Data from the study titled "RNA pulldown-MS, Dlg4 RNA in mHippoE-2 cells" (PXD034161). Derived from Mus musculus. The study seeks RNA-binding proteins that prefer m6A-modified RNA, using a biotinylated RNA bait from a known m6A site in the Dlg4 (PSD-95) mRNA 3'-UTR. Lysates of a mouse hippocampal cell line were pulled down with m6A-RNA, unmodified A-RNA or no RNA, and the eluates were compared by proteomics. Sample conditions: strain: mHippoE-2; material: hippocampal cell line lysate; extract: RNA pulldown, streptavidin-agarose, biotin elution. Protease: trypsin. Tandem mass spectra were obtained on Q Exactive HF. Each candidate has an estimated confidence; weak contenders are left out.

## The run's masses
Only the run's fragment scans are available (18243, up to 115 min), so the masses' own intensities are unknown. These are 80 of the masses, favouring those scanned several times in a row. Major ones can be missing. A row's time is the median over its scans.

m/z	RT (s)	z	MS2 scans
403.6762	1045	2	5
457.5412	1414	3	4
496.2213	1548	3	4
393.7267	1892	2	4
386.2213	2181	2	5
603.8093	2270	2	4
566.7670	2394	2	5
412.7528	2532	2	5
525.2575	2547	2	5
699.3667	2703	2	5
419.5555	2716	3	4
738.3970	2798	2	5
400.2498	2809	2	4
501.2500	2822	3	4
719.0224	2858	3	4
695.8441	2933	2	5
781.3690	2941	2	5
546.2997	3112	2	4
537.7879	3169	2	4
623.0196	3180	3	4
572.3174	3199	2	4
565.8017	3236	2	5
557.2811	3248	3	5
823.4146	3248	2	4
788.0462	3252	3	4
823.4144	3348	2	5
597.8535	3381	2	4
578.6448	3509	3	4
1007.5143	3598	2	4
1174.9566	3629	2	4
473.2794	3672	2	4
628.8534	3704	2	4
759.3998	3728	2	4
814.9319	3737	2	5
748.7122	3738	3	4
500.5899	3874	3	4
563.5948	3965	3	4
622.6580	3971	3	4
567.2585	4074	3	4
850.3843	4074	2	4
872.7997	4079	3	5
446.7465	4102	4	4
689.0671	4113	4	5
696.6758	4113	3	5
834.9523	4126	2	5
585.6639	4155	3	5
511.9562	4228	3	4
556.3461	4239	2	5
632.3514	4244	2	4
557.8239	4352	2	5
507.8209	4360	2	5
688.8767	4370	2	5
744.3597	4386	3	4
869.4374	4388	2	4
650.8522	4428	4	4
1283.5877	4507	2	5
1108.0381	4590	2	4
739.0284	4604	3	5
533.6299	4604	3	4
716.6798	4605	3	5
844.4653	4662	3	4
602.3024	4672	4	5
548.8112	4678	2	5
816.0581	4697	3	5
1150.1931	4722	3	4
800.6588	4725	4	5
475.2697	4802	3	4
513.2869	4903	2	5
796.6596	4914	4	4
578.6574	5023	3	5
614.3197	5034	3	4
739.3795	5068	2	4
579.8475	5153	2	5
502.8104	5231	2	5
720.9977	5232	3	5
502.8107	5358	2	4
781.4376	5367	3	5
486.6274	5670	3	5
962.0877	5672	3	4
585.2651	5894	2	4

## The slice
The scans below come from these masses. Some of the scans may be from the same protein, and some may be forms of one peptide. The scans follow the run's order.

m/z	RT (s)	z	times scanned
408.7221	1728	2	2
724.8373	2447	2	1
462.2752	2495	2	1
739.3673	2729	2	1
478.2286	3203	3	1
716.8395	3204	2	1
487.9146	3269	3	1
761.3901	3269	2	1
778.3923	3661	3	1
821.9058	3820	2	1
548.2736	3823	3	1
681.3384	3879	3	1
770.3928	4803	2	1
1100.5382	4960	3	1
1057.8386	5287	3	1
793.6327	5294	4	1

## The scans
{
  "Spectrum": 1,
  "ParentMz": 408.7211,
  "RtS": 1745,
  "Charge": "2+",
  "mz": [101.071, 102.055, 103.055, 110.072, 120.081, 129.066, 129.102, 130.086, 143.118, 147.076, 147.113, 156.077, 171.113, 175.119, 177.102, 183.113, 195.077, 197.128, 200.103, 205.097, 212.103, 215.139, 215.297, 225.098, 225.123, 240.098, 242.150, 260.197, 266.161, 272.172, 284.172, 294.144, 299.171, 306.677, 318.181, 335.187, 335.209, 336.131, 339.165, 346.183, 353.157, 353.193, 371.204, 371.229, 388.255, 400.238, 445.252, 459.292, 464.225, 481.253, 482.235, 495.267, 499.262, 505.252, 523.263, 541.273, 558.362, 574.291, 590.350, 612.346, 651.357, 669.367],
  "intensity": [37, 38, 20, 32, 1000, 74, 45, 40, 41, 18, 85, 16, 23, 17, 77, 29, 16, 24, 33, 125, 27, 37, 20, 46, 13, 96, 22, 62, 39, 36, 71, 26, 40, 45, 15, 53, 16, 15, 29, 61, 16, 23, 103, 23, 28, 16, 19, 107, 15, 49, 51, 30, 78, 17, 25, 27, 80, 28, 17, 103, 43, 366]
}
Assignments: 120.081 F immonium | 669.367 y6 | 205.097 b2 | 612.346 y5 | 371.204 y3 | 147.113 y1 | 499.262 y4 | 177.102 a2 | 284.172 y2 | 335.187 y6^2+ | 482.235 y4-NH3 | 481.253 y4-H2O | 225.098 internal SH | 306.677 y5^2+ | 129.102 y1-H2O | 651.357 y6-H2O | 143.118 internal GL-CO | 299.171 internal GLQ | 130.086 y1-NH3 | 266.161 y2-H2O | 101.071 Q immonium | 110.072 H immonium | 171.113 internal GL | 353.193 y3-H2O | 242.150 internal LQ | 353.157 internal QSH | 318.181 b3
Ranked matches:
  FGLQSHK, probability 0.99
Protein: tRNA (uracil-5-)-methyltransferase homolog A (Trmt2a, Q8BNV1)

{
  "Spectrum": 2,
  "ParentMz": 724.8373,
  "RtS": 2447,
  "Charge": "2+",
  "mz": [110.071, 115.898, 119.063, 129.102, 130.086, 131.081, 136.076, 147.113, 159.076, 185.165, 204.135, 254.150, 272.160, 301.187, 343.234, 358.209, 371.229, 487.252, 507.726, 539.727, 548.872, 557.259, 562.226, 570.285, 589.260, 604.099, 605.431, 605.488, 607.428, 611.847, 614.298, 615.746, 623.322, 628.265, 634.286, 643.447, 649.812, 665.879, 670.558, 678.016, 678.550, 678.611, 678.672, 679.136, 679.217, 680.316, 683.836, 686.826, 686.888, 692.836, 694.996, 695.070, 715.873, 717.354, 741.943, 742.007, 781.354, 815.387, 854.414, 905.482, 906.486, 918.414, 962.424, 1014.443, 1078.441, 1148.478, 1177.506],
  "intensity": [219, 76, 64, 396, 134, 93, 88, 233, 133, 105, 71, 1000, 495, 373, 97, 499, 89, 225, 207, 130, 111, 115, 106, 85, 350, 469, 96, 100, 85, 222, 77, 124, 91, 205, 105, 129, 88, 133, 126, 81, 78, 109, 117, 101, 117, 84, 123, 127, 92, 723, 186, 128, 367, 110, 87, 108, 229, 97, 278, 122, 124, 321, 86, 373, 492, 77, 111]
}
Assignments: 254.150 b3-H2O | 692.836 precursor-CH4SO^2+ | 358.209 y4 | 272.160 b3 | 1078.441 y9 | 129.102 y1-H2O | 301.187 y3 | 1014.443 y9-CH4SO | 589.260 y10^2+ | 918.414 y8 | 854.414 y8-CH4SO | 147.113 y1 | 781.354 y7 | 487.252 y5 | 110.071 H immonium | 507.726 y9-CH4SO^2+ | 130.086 y1-NH3 | 159.076 b2 | 539.727 y9^2+ | 557.259 y10-CH4SO^2+ | 1177.506 y10 | 717.354 y7-CH4SO | 634.286 y6 | 815.387 b7 | 343.234 a4 | 131.081 a2 | 371.229 b4 | 962.424 b8 | 570.285 y6-CH4SO | 680.316 y12-H2O^2+ | 1148.478 b10 | 204.135 y2
Ranked matches:
  ASLVC(cam)HFM(ox)EGPGK, probability 0.99
Protein: tRNA (uracil-5-)-methyltransferase homolog A (Trmt2a, Q8BNV1)

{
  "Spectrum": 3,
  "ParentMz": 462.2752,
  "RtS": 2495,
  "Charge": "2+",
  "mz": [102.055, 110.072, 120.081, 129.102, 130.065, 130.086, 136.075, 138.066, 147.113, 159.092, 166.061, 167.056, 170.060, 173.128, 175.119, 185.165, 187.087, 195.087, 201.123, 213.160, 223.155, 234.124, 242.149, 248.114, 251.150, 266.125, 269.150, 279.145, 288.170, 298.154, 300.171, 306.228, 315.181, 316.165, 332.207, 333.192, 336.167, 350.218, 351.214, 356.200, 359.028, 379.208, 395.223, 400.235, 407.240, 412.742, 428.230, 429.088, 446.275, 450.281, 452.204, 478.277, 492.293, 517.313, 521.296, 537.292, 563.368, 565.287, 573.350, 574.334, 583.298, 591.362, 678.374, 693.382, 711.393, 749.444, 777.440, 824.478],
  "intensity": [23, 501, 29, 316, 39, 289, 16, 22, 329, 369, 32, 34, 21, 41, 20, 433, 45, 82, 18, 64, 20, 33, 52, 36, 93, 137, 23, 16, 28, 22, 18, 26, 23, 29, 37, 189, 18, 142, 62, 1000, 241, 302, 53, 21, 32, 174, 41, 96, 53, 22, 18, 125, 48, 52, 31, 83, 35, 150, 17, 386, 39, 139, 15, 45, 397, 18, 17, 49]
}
Assignments: 356.200 y6^2+ | 110.072 H immonium | 185.165 a2 | 711.393 y6 | 574.334 y5 | 159.092 W immonium | 147.113 y1 | 129.102 y1-H2O | 379.208 internal LHGA | 130.086 y1-NH3 | 333.192 y2 | 412.742 y7^2+ | 350.218 b3 | 591.362 b6 | 266.125 internal HGA | 478.277 b5 | 251.150 internal LH | 195.087 internal HG | 213.160 b2 | 446.275 y3 | 242.149 internal GAL | 517.313 y4 | 824.478 y7 | 428.230 internal GALW | 332.207 b3-H2O | 563.368 a6 | 407.240 b4 | 316.165 y2-NH3 | 315.181 y2-H2O | 450.281 a5 | 223.155 internal LH-CO | 749.444 a7 | 300.171 internal LW | 573.350 b6-H2O | 777.440 b7
Ranked matches:
  VLHGALWK, probability 0.99
Protein: tRNA (uracil-5-)-methyltransferase homolog A (Trmt2a, Q8BNV1)

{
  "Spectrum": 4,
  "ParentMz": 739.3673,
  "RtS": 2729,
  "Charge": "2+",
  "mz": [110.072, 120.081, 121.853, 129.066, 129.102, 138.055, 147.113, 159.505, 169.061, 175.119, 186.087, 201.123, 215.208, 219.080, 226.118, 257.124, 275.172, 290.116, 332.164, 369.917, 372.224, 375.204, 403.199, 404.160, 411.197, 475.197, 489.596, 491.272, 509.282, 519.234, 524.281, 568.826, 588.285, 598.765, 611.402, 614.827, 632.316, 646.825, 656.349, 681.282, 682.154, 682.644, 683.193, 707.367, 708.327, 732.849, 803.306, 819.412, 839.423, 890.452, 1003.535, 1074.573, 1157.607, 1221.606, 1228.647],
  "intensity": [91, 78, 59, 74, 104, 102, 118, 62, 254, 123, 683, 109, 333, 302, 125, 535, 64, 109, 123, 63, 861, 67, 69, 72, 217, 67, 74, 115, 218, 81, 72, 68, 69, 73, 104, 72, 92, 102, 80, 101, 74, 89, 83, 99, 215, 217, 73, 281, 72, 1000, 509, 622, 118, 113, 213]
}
Assignments: 890.452 y7 | 372.224 y3 | 186.087 b2 | 1074.573 y9 | 257.124 b3 | 1003.535 y8 | 219.080 internal AM(ox) | 819.412 y6 | 169.061 b2-NH3 | 509.282 y4 | 411.197 b5-CH4SO | 1228.647 y11-CH4SO | 226.118 internal PQ | 332.164 internal M(ox)AI | 1157.607 y10-CH4SO | 147.113 y1 | 491.272 y4-H2O | 1221.606 y10 | 290.116 internal AM(ox)A | 129.102 y1-H2O | 646.825 y11^2+ | 707.367 precursor-CH4SO^2+ | 110.072 H immonium | 519.234 internal AYFH | 656.349 y5 | 120.081 F immonium | 524.281 b6-CH4SO | 614.827 y11-CH4SO^2+ | 404.160 b4 | 403.199 internal AM(ox)AI | 588.285 b6 | 475.197 b5 | 275.172 y2
Ranked matches:
  GQAM(ox)AIAYFHPQK, probability 0.99
Protein: tRNA (uracil-5-)-methyltransferase homolog A (Trmt2a, Q8BNV1)

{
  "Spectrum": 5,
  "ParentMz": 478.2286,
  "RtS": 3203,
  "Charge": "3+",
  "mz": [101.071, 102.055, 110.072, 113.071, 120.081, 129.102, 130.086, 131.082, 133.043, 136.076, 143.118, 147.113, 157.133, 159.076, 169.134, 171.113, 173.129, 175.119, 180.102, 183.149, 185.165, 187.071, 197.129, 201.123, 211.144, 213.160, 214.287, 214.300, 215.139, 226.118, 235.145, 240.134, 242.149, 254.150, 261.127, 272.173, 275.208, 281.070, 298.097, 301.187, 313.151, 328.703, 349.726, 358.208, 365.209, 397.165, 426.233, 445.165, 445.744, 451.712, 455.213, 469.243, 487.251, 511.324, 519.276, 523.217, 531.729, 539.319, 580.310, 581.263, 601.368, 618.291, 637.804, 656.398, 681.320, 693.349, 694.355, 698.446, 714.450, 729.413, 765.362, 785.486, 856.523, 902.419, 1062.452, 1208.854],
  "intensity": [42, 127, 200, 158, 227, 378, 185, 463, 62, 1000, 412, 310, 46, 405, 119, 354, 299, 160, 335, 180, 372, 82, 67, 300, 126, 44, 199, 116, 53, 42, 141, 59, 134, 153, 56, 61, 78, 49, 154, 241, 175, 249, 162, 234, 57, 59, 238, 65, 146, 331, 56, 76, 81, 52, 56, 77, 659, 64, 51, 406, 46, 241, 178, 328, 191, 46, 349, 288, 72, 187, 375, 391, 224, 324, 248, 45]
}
Compared with scan 2, this peptide measures about 16.00 Da lighter. The peaks in common include that scan's b2, y1, y3, y4 and y5. Shifted by that mass, divided by the ion's charge: that scan's y6 to 618.291, y7 to 765.362, y8 to 902.419, y9 to 1062.452, y9^2+ to 531.729.
Assignments: 531.729 y9^2+ | 131.082 a2 | 581.263 y10^2+ | 159.076 b2 | 129.102 y1-H2O | 765.362 y7 | 451.712 y8^2+ | 902.419 y8 | 147.113 y1 | 1062.452 y9 | 301.187 y3 | 618.291 y6 | 358.208 y4 | 120.081 F immonium | 110.072 H immonium | 681.320 y12^2+ | 130.086 y1-NH3 | 637.804 y11^2+ | 254.150 b3-H2O | 102.055 E immonium | 487.251 y5 | 523.217 y9-NH3^2+ | 469.243 y5-H2O | 445.165 internal C(cam)HF | 133.043 C(cam) immonium | 397.165 internal VC(cam)H
Ranked matches:
  ASLVC(cam)HFMEGPGK, probability 0.99
Protein: tRNA (uracil-5-)-methyltransferase homolog A (Trmt2a, Q8BNV1)
Likely co-fragmented peptide: VAALQNLVK, charge 2, m/z 478.30; its peaks: 171.113 b2 | 242.149 b3 | 601.368 y5 | 714.450 y6 | 785.486 y7 | 856.523 y8

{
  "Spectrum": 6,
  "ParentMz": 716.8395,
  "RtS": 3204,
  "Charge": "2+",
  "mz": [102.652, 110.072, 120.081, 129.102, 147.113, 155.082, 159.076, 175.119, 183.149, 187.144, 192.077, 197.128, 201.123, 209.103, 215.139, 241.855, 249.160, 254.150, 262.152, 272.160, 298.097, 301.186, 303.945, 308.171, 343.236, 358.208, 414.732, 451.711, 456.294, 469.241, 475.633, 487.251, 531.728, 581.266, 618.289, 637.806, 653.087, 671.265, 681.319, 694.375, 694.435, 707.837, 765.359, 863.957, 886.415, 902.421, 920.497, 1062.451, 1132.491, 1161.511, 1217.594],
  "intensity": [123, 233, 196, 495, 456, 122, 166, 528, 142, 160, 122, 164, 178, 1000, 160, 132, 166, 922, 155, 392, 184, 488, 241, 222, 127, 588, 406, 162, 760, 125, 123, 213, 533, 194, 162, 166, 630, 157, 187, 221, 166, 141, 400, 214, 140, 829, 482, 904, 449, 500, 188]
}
The same neutral mass as scan 5, in a different charge state and at about the same time. Shared peaks include that scan's y7, y8, y8^2+, y9, y9^2+, y10^2+, y11^2+ and y12^2+.
Assignments: 254.150 b3-H2O | 1062.451 y9 | 902.421 y8 | 358.208 y4 | 531.728 y9^2+ | 1161.511 y10 | 129.102 y1-H2O | 301.186 y3 | 147.113 y1 | 1132.491 b10 | 765.359 y7 | 272.160 b3 | 110.072 H immonium | 487.251 y5 | 120.081 F immonium | 581.266 y10^2+ | 681.319 y12^2+ | 298.097 internal C(cam)H | 201.123 internal SL | 159.076 b2 | 637.806 y11^2+ | 618.289 y6 | 451.711 y8^2+ | 707.837 precursor-H2O^2+ | 469.241 y5-H2O | 155.082 internal GP
Ranked matches:
  ASLVC(cam)HFMEGPGK, probability 0.99
Protein: tRNA (uracil-5-)-methyltransferase homolog A (Trmt2a, Q8BNV1)

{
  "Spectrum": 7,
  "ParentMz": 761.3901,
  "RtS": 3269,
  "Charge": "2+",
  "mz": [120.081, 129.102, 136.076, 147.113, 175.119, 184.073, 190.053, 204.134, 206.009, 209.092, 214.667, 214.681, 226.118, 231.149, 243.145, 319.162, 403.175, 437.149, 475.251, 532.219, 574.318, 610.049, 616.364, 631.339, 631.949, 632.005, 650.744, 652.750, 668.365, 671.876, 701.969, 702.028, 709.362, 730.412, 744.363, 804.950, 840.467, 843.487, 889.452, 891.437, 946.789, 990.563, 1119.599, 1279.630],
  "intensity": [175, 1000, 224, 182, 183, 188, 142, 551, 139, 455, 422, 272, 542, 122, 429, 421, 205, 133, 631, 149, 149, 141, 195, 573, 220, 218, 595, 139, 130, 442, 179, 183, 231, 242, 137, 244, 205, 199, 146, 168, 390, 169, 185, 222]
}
Assignments: 129.102 y1-H2O | 475.251 y5 | 631.339 y7 | 204.134 y2 | 226.118 b2-NH3 | 243.145 b2 | 319.162 y3 | 730.412 y8 | 1279.630 y12 | 403.175 b3 | 843.487 y9 | 1119.599 y11 | 147.113 y1 | 120.081 F immonium | 990.563 y10 | 891.437 b7 | 532.219 b4 | 574.318 y6 | 437.149 internal C(cam)EF
Ranked matches:
  NKC(cam)EFLVGVGVDGK, probability 0.99
Protein: tRNA (uracil-5-)-methyltransferase homolog A (Trmt2a, Q8BNV1)

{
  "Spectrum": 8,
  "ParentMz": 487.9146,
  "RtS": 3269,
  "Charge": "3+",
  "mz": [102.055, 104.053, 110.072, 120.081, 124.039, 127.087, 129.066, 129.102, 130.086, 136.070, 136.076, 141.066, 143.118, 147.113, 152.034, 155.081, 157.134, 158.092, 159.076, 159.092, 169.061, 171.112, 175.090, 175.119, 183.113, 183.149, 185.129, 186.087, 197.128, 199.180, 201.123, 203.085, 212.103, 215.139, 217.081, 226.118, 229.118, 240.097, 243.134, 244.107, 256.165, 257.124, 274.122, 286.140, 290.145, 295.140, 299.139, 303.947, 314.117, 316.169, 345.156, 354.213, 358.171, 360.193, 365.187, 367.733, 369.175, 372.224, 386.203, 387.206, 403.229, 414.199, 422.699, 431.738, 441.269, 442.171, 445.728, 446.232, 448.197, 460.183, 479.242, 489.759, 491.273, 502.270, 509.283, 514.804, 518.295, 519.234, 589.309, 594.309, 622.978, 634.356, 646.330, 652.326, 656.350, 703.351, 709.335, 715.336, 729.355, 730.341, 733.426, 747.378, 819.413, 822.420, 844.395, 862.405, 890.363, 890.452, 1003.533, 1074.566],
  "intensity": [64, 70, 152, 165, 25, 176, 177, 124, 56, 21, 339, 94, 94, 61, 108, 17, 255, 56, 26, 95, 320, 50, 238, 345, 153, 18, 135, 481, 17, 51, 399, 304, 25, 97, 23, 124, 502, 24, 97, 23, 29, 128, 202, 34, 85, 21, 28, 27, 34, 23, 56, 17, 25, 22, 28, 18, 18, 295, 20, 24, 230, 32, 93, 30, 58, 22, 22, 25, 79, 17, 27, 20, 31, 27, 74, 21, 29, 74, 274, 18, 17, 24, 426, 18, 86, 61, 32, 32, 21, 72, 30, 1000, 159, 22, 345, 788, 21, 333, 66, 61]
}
Relative to scan 4, the neutral mass is about 16.00 Da lighter. Recurring here: scan 4's y1, y3, y4, y5, y6, y7, y8 and y9.
Assignments: 186.087 b2 | 136.076 Y immonium | 890.452 y7 | 169.061 b2-NH3 | 372.224 y3 | 274.122 internal AMA | 120.081 F immonium | 819.413 y6 | 110.072 H immonium | 257.124 b3 | 129.102 y1-H2O | 656.350 y5 | 448.197 internal YFH | 509.283 y4 | 519.234 internal AYFH | 104.053 M immonium | 1003.533 y8 | 147.113 y1 | 1074.566 y9 | 130.086 y1-NH3 | 158.092 a2 | 491.273 y4-H2O | 256.165 internal AIA | 502.270 y8^2+ | 240.097 b3-NH3 | 387.206 internal AMAI | 316.169 internal MAI | 442.171 b5-NH3 | 445.728 y7^2+ | 354.213 y3-H2O
Ranked matches:
  GQAMAIAYFHPQK, probability 0.99
Protein: tRNA (uracil-5-)-methyltransferase homolog A (Trmt2a, Q8BNV1)

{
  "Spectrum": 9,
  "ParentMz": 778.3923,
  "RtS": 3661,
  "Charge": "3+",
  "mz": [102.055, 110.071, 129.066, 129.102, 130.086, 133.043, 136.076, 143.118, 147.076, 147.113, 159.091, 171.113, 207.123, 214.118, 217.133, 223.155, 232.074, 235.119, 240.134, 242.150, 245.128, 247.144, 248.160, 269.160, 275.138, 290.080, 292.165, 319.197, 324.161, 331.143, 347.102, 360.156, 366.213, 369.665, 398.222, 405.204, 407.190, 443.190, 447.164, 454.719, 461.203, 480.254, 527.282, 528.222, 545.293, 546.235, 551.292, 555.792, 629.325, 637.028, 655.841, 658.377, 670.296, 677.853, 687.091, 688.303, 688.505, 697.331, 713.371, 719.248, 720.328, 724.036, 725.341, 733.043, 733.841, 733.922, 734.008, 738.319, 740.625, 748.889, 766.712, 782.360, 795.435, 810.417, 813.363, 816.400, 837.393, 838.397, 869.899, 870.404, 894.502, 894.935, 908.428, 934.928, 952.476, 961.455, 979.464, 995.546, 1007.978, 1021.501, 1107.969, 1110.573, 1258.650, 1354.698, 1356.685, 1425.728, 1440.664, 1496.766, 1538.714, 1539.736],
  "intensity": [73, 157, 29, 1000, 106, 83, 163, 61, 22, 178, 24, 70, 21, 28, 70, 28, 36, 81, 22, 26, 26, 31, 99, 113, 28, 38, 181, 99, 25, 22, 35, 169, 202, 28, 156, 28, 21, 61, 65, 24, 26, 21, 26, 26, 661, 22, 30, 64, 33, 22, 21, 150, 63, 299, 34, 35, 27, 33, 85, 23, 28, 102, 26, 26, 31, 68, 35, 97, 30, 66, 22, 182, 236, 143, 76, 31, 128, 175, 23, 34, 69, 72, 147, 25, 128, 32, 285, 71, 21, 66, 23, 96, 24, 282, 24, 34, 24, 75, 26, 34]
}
Assignments: 129.102 y1-H2O | 545.293 y5 | 677.853 y12^2+ | 979.464 b10 | 1354.698 y12 | 795.435 y7 | 292.165 b2 | 147.113 y1 | 838.397 b16^2+ | 360.156 internal PFD | 136.076 Y immonium | 110.071 H immonium | 398.222 y7^2+ | 658.377 y6 | 908.428 b9 | 837.393 b8 | 130.086 y1-NH3 | 724.036 y21^3+ | 319.197 y3 | 248.160 y2 | 738.319 b7 | 1110.573 y10 | 713.371 y13^2+ | 133.043 C(cam) immonium | 1496.766 y14 | 102.055 E immonium | 894.935 b17^2+ | 995.546 y9 | 171.113 internal AV | 894.502 y8 | 748.889 y14^2+ | 1021.501 y20^2+ | 555.792 y10^2+ | 143.118 internal AV-CO | 232.074 internal C(cam)A | 1425.728 y13 | 629.325 y11^2+ | 697.331 internal PFDTVH | 961.455 b10-H2O | 275.138 b2-NH3 | 369.665 b7^2+ | 720.328 b14^2+ | 461.203 internal PFDT | 245.128 b5-H2O^2+ | 527.282 y5-H2O | 1538.714 b15 | 242.150 internal AVA | 454.719 b9^2+ | 240.134 internal AAP | 331.143 internal C(cam)AV | 1007.978 b19^2+
Ranked matches:
  YKGGTC(cam)AVAAPFDTVHIPEATK, probability 0.99
Protein: tRNA (uracil-5-)-methyltransferase homolog A (Trmt2a, Q8BNV1)

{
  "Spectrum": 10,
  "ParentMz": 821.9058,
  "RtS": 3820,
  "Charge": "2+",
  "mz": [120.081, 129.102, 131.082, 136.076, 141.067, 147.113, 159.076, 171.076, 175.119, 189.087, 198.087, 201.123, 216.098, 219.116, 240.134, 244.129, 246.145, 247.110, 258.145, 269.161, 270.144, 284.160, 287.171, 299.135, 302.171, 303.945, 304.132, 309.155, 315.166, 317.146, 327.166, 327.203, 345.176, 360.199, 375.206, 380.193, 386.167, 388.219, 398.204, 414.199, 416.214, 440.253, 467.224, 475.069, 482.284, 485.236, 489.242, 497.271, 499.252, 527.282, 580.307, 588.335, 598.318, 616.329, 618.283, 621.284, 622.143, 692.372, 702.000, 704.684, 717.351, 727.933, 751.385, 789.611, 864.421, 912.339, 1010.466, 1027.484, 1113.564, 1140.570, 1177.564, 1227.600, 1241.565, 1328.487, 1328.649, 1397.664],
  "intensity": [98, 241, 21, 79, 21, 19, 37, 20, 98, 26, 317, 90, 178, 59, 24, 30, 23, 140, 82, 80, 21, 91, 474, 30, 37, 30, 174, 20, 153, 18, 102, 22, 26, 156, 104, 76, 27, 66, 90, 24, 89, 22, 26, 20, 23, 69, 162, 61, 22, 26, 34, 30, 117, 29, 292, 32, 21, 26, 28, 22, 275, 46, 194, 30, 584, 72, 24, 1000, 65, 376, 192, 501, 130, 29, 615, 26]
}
Assignments: 1027.484 y8 | 1328.649 y11 | 864.421 y7 | 1227.600 y10 | 287.171 a4 | 1140.570 y9 | 198.087 b3-H2O | 618.283 y5 | 717.351 y6 | 216.098 b3 | 489.242 y4 | 360.199 y3 | 315.166 b4 | 598.318 b7-H2O | 175.119 y1 | 120.081 F immonium | 284.160 internal TSL-H2O | 398.204 b5-H2O | 201.123 internal VT | 416.214 b5 | 258.145 internal GVT | 136.076 Y immonium | 485.236 b6-H2O | 388.219 a5 | 159.076 b2 | 302.171 internal TSL | 588.335 a7 | 244.129 internal SGV | 616.329 b7 | 345.176 internal SGVT | 189.087 internal TS | 1010.466 y8-NH3 | 240.134 internal GVT-H2O | 131.082 a2 | 141.067 b2-H2O | 171.076 internal TS-H2O
Ranked matches:
  ASGVTSLYFVEEGQR, probability 0.99
Protein: tRNA (uracil-5-)-methyltransferase homolog A (Trmt2a, Q8BNV1)

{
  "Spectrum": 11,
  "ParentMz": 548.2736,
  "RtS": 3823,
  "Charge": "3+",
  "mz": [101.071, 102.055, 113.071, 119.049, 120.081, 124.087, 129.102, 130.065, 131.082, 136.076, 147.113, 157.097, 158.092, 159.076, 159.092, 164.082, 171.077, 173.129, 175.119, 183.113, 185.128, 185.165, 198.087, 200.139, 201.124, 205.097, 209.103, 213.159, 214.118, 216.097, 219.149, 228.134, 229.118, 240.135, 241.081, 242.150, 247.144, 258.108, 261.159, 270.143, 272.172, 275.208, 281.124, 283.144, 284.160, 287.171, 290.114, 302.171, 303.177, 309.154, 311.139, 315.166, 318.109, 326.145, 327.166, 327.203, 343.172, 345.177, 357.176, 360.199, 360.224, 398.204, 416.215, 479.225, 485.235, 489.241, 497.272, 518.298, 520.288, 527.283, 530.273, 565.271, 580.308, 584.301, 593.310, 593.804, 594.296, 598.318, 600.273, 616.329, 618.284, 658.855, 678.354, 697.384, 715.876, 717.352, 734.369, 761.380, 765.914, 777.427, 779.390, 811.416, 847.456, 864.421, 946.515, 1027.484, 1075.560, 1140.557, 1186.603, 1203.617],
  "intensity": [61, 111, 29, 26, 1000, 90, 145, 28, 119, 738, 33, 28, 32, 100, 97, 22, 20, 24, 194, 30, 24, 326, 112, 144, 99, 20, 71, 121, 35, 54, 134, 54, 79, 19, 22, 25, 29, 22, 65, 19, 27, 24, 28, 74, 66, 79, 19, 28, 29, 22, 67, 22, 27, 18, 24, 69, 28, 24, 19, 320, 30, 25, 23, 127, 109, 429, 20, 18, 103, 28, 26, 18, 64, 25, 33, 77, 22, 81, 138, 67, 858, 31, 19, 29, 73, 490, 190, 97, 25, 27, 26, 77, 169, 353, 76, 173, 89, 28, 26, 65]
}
Same neutral mass as scan 10, in a different charge state and at about the same time. The peaks in common include scan 10's y1, y3, y4, y5, y6, y7, y8 and y9.
Assignments: 120.081 F immonium | 618.284 y5 | 136.076 Y immonium | 717.352 y6 | 489.241 y4 | 864.421 y7 | 360.199 y3 | 175.119 y1 | 1027.484 y8 | 129.102 internal GV-CO | 600.273 y5-H2O | 219.149 internal FV-CO | 131.082 a2 | 198.087 b3-H2O | 102.055 E immonium | 485.235 b6-H2O | 159.076 b2 | 201.124 internal VT | 761.380 b8-H2O | 598.318 b7-H2O | 229.118 internal VE | 287.171 a4 | 283.144 internal YF-CO | 616.329 b7 | 311.139 internal YF | 284.160 internal TSL-H2O | 101.071 Q immonium | 216.097 b3 | 158.092 y1-NH3 | 183.113 internal VT-H2O | 247.144 internal FV | 303.177 y2 | 1140.557 y9 | 157.097 internal GV | 302.171 internal TSL | 343.172 y3-NH3 | 779.390 b8 | 398.204 b5-H2O | 345.177 internal SGVT | 173.129 internal VT-CO | 416.215 b5 | 315.166 b4
Ranked matches:
  ASGVTSLYFVEEGQR, probability 0.99
Protein: tRNA (uracil-5-)-methyltransferase homolog A (Trmt2a, Q8BNV1)

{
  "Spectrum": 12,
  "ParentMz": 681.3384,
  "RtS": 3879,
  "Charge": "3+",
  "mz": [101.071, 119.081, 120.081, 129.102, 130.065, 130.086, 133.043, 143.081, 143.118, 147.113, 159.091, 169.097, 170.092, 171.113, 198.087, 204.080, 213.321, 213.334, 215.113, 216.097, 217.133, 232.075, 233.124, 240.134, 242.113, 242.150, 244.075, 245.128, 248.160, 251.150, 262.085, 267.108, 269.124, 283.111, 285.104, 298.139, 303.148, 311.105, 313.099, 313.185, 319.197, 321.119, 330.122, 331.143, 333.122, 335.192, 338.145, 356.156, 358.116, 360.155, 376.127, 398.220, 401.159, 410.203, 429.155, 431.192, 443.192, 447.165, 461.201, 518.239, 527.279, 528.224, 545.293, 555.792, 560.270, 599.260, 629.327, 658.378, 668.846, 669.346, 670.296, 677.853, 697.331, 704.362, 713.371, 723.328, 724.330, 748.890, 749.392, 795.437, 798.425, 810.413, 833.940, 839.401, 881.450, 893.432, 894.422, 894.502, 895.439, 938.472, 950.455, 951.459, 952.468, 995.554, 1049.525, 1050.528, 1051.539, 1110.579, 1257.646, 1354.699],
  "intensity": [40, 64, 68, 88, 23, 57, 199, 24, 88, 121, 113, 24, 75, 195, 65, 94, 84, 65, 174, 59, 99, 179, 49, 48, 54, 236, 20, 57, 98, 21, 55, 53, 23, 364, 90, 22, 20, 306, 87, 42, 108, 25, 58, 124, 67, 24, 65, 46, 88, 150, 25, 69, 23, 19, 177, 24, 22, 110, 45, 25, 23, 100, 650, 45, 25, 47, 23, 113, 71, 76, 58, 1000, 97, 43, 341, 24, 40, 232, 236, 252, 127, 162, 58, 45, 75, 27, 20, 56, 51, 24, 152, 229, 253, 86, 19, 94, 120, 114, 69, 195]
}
Compared with scan 9, the neutral mass is about 291.16 Da lighter. Recurring here: scan 9's y9, y10, y10^2+, y11^2+, y12, y12^2+, y13^2+ and y14^2+. Shifted by that mass: scan 9's b7 to 447.165 (b5 here).
Assignments: 677.853 y12^2+ | 545.293 y5 | 713.371 y13^2+ | 795.437 y7 | 242.150 internal AVA | 749.392 y14^2+ 13C | 748.890 y14^2+ | 133.043 C(cam) immonium | 1354.699 y12 | 171.113 internal AV | 232.075 internal C(cam)A | 429.155 b5-H2O | 360.155 internal PFD | 798.425 y15^2+ | 331.143 internal C(cam)AV | 147.113 y1 | 1110.579 y10 | 658.378 y6 | 447.165 b5 | 319.197 y3 | 528.224 b6-H2O | 217.133 internal PF-CO | 248.160 y2 | 697.331 internal PFDTVH | 204.080 internal C(cam)A-CO | 358.116 b4-H2O | 143.118 internal AV-CO | 129.102 y1-H2O | 995.554 y9 | 669.346 y12-NH3^2+ | 668.846 y12-H2O^2+ | 398.220 y7^2+ | 1257.646 y11 | 120.081 F immonium | 333.122 internal TC(cam)A | 198.087 b3-H2O | 216.097 b3 | 833.940 y16^2+ | 670.296 b8-H2O | 245.128 internal PF | 130.086 y1-NH3 | 894.502 y8 | 262.085 internal TC(cam) | 240.134 internal AAP | 599.260 b7-H2O | 555.792 y10^2+ | 461.201 internal PFDT | 704.362 y13-H2O^2+ | 313.185 internal AVAA | 376.127 b4 | 560.270 internal PFDTV | 143.081 internal AA | 431.192 internal APFD | 169.097 internal AP | 629.327 y11^2+ | 527.279 y5-H2O | 298.139 internal PEA | 251.150 internal HI | 244.075 internal TC(cam)-H2O
Ranked matches:
  GGTC(cam)AVAAPFDTVHIPEATK, probability 0.99
Protein: tRNA (uracil-5-)-methyltransferase homolog A (Trmt2a, Q8BNV1)

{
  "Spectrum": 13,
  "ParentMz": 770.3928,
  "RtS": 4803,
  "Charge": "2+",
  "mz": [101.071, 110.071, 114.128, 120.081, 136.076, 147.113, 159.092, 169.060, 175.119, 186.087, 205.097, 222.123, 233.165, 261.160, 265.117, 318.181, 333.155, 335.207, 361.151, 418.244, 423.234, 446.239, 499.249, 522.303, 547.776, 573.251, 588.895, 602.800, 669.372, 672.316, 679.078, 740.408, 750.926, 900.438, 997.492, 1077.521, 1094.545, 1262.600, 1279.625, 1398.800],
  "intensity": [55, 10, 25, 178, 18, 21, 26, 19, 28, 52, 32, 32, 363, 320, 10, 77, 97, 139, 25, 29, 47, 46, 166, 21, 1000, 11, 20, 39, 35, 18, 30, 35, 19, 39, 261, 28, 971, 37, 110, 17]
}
Assignments: 547.776 y9^2+ | 1094.545 y9 | 233.165 a2 | 261.160 b2 | 997.492 y8 | 120.081 F immonium | 499.249 y8^2+ | 1279.625 y11 | 333.155 internal FGQ | 318.181 b3 | 101.071 Q immonium | 186.087 internal GQ | 423.234 y3 | 446.239 b4 | 900.438 y7 | 602.800 y10-H2O^2+ | 1262.600 y11-NH3 | 669.372 y5 | 740.408 y6 | 205.097 internal FG | 418.244 a4 | 1077.521 y9-NH3 | 175.119 y1 | 522.303 y4 | 672.316 internal PPC(cam)AFV | 573.251 internal PPC(cam)AF
Ranked matches:
  LFGQPPC(cam)AFVTFR, probability 0.99
Protein: tRNA (uracil-5-)-methyltransferase homolog A (Trmt2a, Q8BNV1)

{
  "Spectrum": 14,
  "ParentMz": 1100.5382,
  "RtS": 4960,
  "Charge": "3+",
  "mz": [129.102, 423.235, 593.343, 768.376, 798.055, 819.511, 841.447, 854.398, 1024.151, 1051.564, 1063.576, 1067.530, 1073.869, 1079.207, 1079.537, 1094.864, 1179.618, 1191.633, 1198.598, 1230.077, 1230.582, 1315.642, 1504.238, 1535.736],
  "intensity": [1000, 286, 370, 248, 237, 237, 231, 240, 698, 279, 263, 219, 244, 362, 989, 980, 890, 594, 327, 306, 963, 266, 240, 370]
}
Assignments: 1079.537 precursor-CH4SO^3+ 13C | 1094.864 precursor-NH3^3+ | 1024.151 y27^3+ | 1191.633 y10 | 593.343 y5 | 1535.736 b14 | 1079.207 precursor-CH4SO^3+ | 1230.077 y21^2+ | 423.235 y3 | 1051.564 b10 | 1063.576 y9 | 768.376 b14^2+ | 854.398 b16^2+ | 819.511 y7 | 841.447 b8
Ranked matches:
  KTPSQEGLPLEHM(ox)AGDQC(cam)IQEDLLGLTFR, probability 0.90
Protein: tRNA (uracil-5-)-methyltransferase homolog A (Trmt2a, Q8BNV1)

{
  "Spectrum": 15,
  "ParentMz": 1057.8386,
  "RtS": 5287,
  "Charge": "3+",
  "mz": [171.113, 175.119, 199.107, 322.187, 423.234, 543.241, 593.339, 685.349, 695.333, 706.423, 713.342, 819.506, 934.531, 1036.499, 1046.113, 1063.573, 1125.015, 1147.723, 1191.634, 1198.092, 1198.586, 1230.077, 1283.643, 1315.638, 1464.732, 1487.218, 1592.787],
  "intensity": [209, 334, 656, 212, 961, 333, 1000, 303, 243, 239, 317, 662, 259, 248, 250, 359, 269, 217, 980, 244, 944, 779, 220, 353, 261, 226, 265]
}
Compared with scan 14, the neutral mass is about 128.10 Da lighter. The peaks in common include scan 14's y3, y5, y7, y9, y10 and y21^2+. Moved by the same mass: scan 14's b8 to 713.342 (b7 here).
Assignments: 593.339 y5 | 1191.634 y10 | 423.234 y3 | 1230.077 y21^2+ | 819.506 y7 | 199.107 b2 | 1063.573 y9 | 175.119 y1 | 543.241 b5 | 713.342 b7 | 685.349 a7 | 1125.015 y19^2+ | 1592.787 y13 | 1464.732 y12 | 934.531 y8 | 1036.499 precursor-CH4SO^3+ | 1198.092 y21-CH4SO^2+ | 695.333 b7-H2O | 706.423 y6 | 1487.218 y26^2+ | 322.187 y2 | 171.113 a2
Ranked matches:
  TPSQEGLPLEHM(ox)AGDQC(cam)IQEDLLGLTFR, probability 0.99
Protein: tRNA (uracil-5-)-methyltransferase homolog A (Trmt2a, Q8BNV1)

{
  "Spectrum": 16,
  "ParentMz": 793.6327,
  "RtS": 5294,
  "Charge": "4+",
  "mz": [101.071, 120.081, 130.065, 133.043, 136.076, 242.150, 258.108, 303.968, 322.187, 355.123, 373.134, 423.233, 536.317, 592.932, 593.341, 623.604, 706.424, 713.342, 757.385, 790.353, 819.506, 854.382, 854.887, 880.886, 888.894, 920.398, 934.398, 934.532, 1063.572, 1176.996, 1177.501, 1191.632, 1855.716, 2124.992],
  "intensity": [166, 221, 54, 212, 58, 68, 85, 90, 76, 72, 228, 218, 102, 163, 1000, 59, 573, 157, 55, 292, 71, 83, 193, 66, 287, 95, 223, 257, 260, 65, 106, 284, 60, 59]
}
Same neutral mass as scan 15, in a different charge state and at about the same time. The peaks in common include scan 15's y2, y3, y5, y6, y7, y8, y9 and y10.
Assignments: 593.341 y5 | 706.424 y6 | 790.353 b15^2+ | 1191.632 y10 | 1063.572 y9 | 934.532 y8 | 373.134 internal QED | 934.398 b17^2+ | 120.081 F immonium | 423.233 y3 | 133.043 C(cam) immonium | 101.071 Q immonium | 713.342 b7 | 1177.501 b21^2+ 13C | 536.317 y4 | 258.108 internal QE | 854.382 b16^2+ | 322.187 y2 | 355.123 internal QED-H2O | 819.506 y7 | 242.150 internal IQ | 1176.996 b21^2+
Ranked matches:
  TPSQEGLPLEHM(ox)AGDQC(cam)IQEDLLGLTFR, probability 0.90
Protein: tRNA (uracil-5-)-methyltransferase homolog A (Trmt2a, Q8BNV1)

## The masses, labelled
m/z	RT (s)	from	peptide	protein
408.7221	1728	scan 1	FGLQSHK	Trmt2a
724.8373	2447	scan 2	ASLVC(cam)HFM(ox)EGPGK	Trmt2a
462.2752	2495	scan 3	VLHGALWK	Trmt2a
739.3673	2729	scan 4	GQAM(ox)AIAYFHPQK	Trmt2a
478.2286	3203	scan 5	ASLVC(cam)HFMEGPGK	Trmt2a
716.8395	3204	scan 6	ASLVC(cam)HFMEGPGK	Trmt2a
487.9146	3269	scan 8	GQAMAIAYFHPQK	Trmt2a
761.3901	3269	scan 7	NKC(cam)EFLVGVGVDGK	Trmt2a
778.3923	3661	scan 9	YKGGTC(cam)AVAAPFDTVHIPEATK	Trmt2a
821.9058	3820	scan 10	ASGVTSLYFVEEGQR	Trmt2a
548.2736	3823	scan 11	ASGVTSLYFVEEGQR	Trmt2a
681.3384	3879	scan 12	GGTC(cam)AVAAPFDTVHIPEATK	Trmt2a
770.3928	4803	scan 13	LFGQPPC(cam)AFVTFR	Trmt2a
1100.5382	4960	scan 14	KTPSQEGLPLEHM(ox)AGDQC(cam)IQEDLLGLTFR	Trmt2a
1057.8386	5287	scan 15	TPSQEGLPLEHM(ox)AGDQC(cam)IQEDLLGLTFR	Trmt2a
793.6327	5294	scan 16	TPSQEGLPLEHM(ox)AGDQC(cam)IQEDLLGLTFR	Trmt2a

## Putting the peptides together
- Scans 1, 2, 3, 4, 5, 6, 7, 8, 9, 10, 11, 12, 13, 14, 15 and 16: 11 peptides of tRNA (uracil-5-)-methyltransferase homolog A (Trmt2a, Q8BNV1). These scans cover residues 86-92, 95-107, 118-125, 231-244, 255-276, 314-326 and 337-393 of its 613 residues.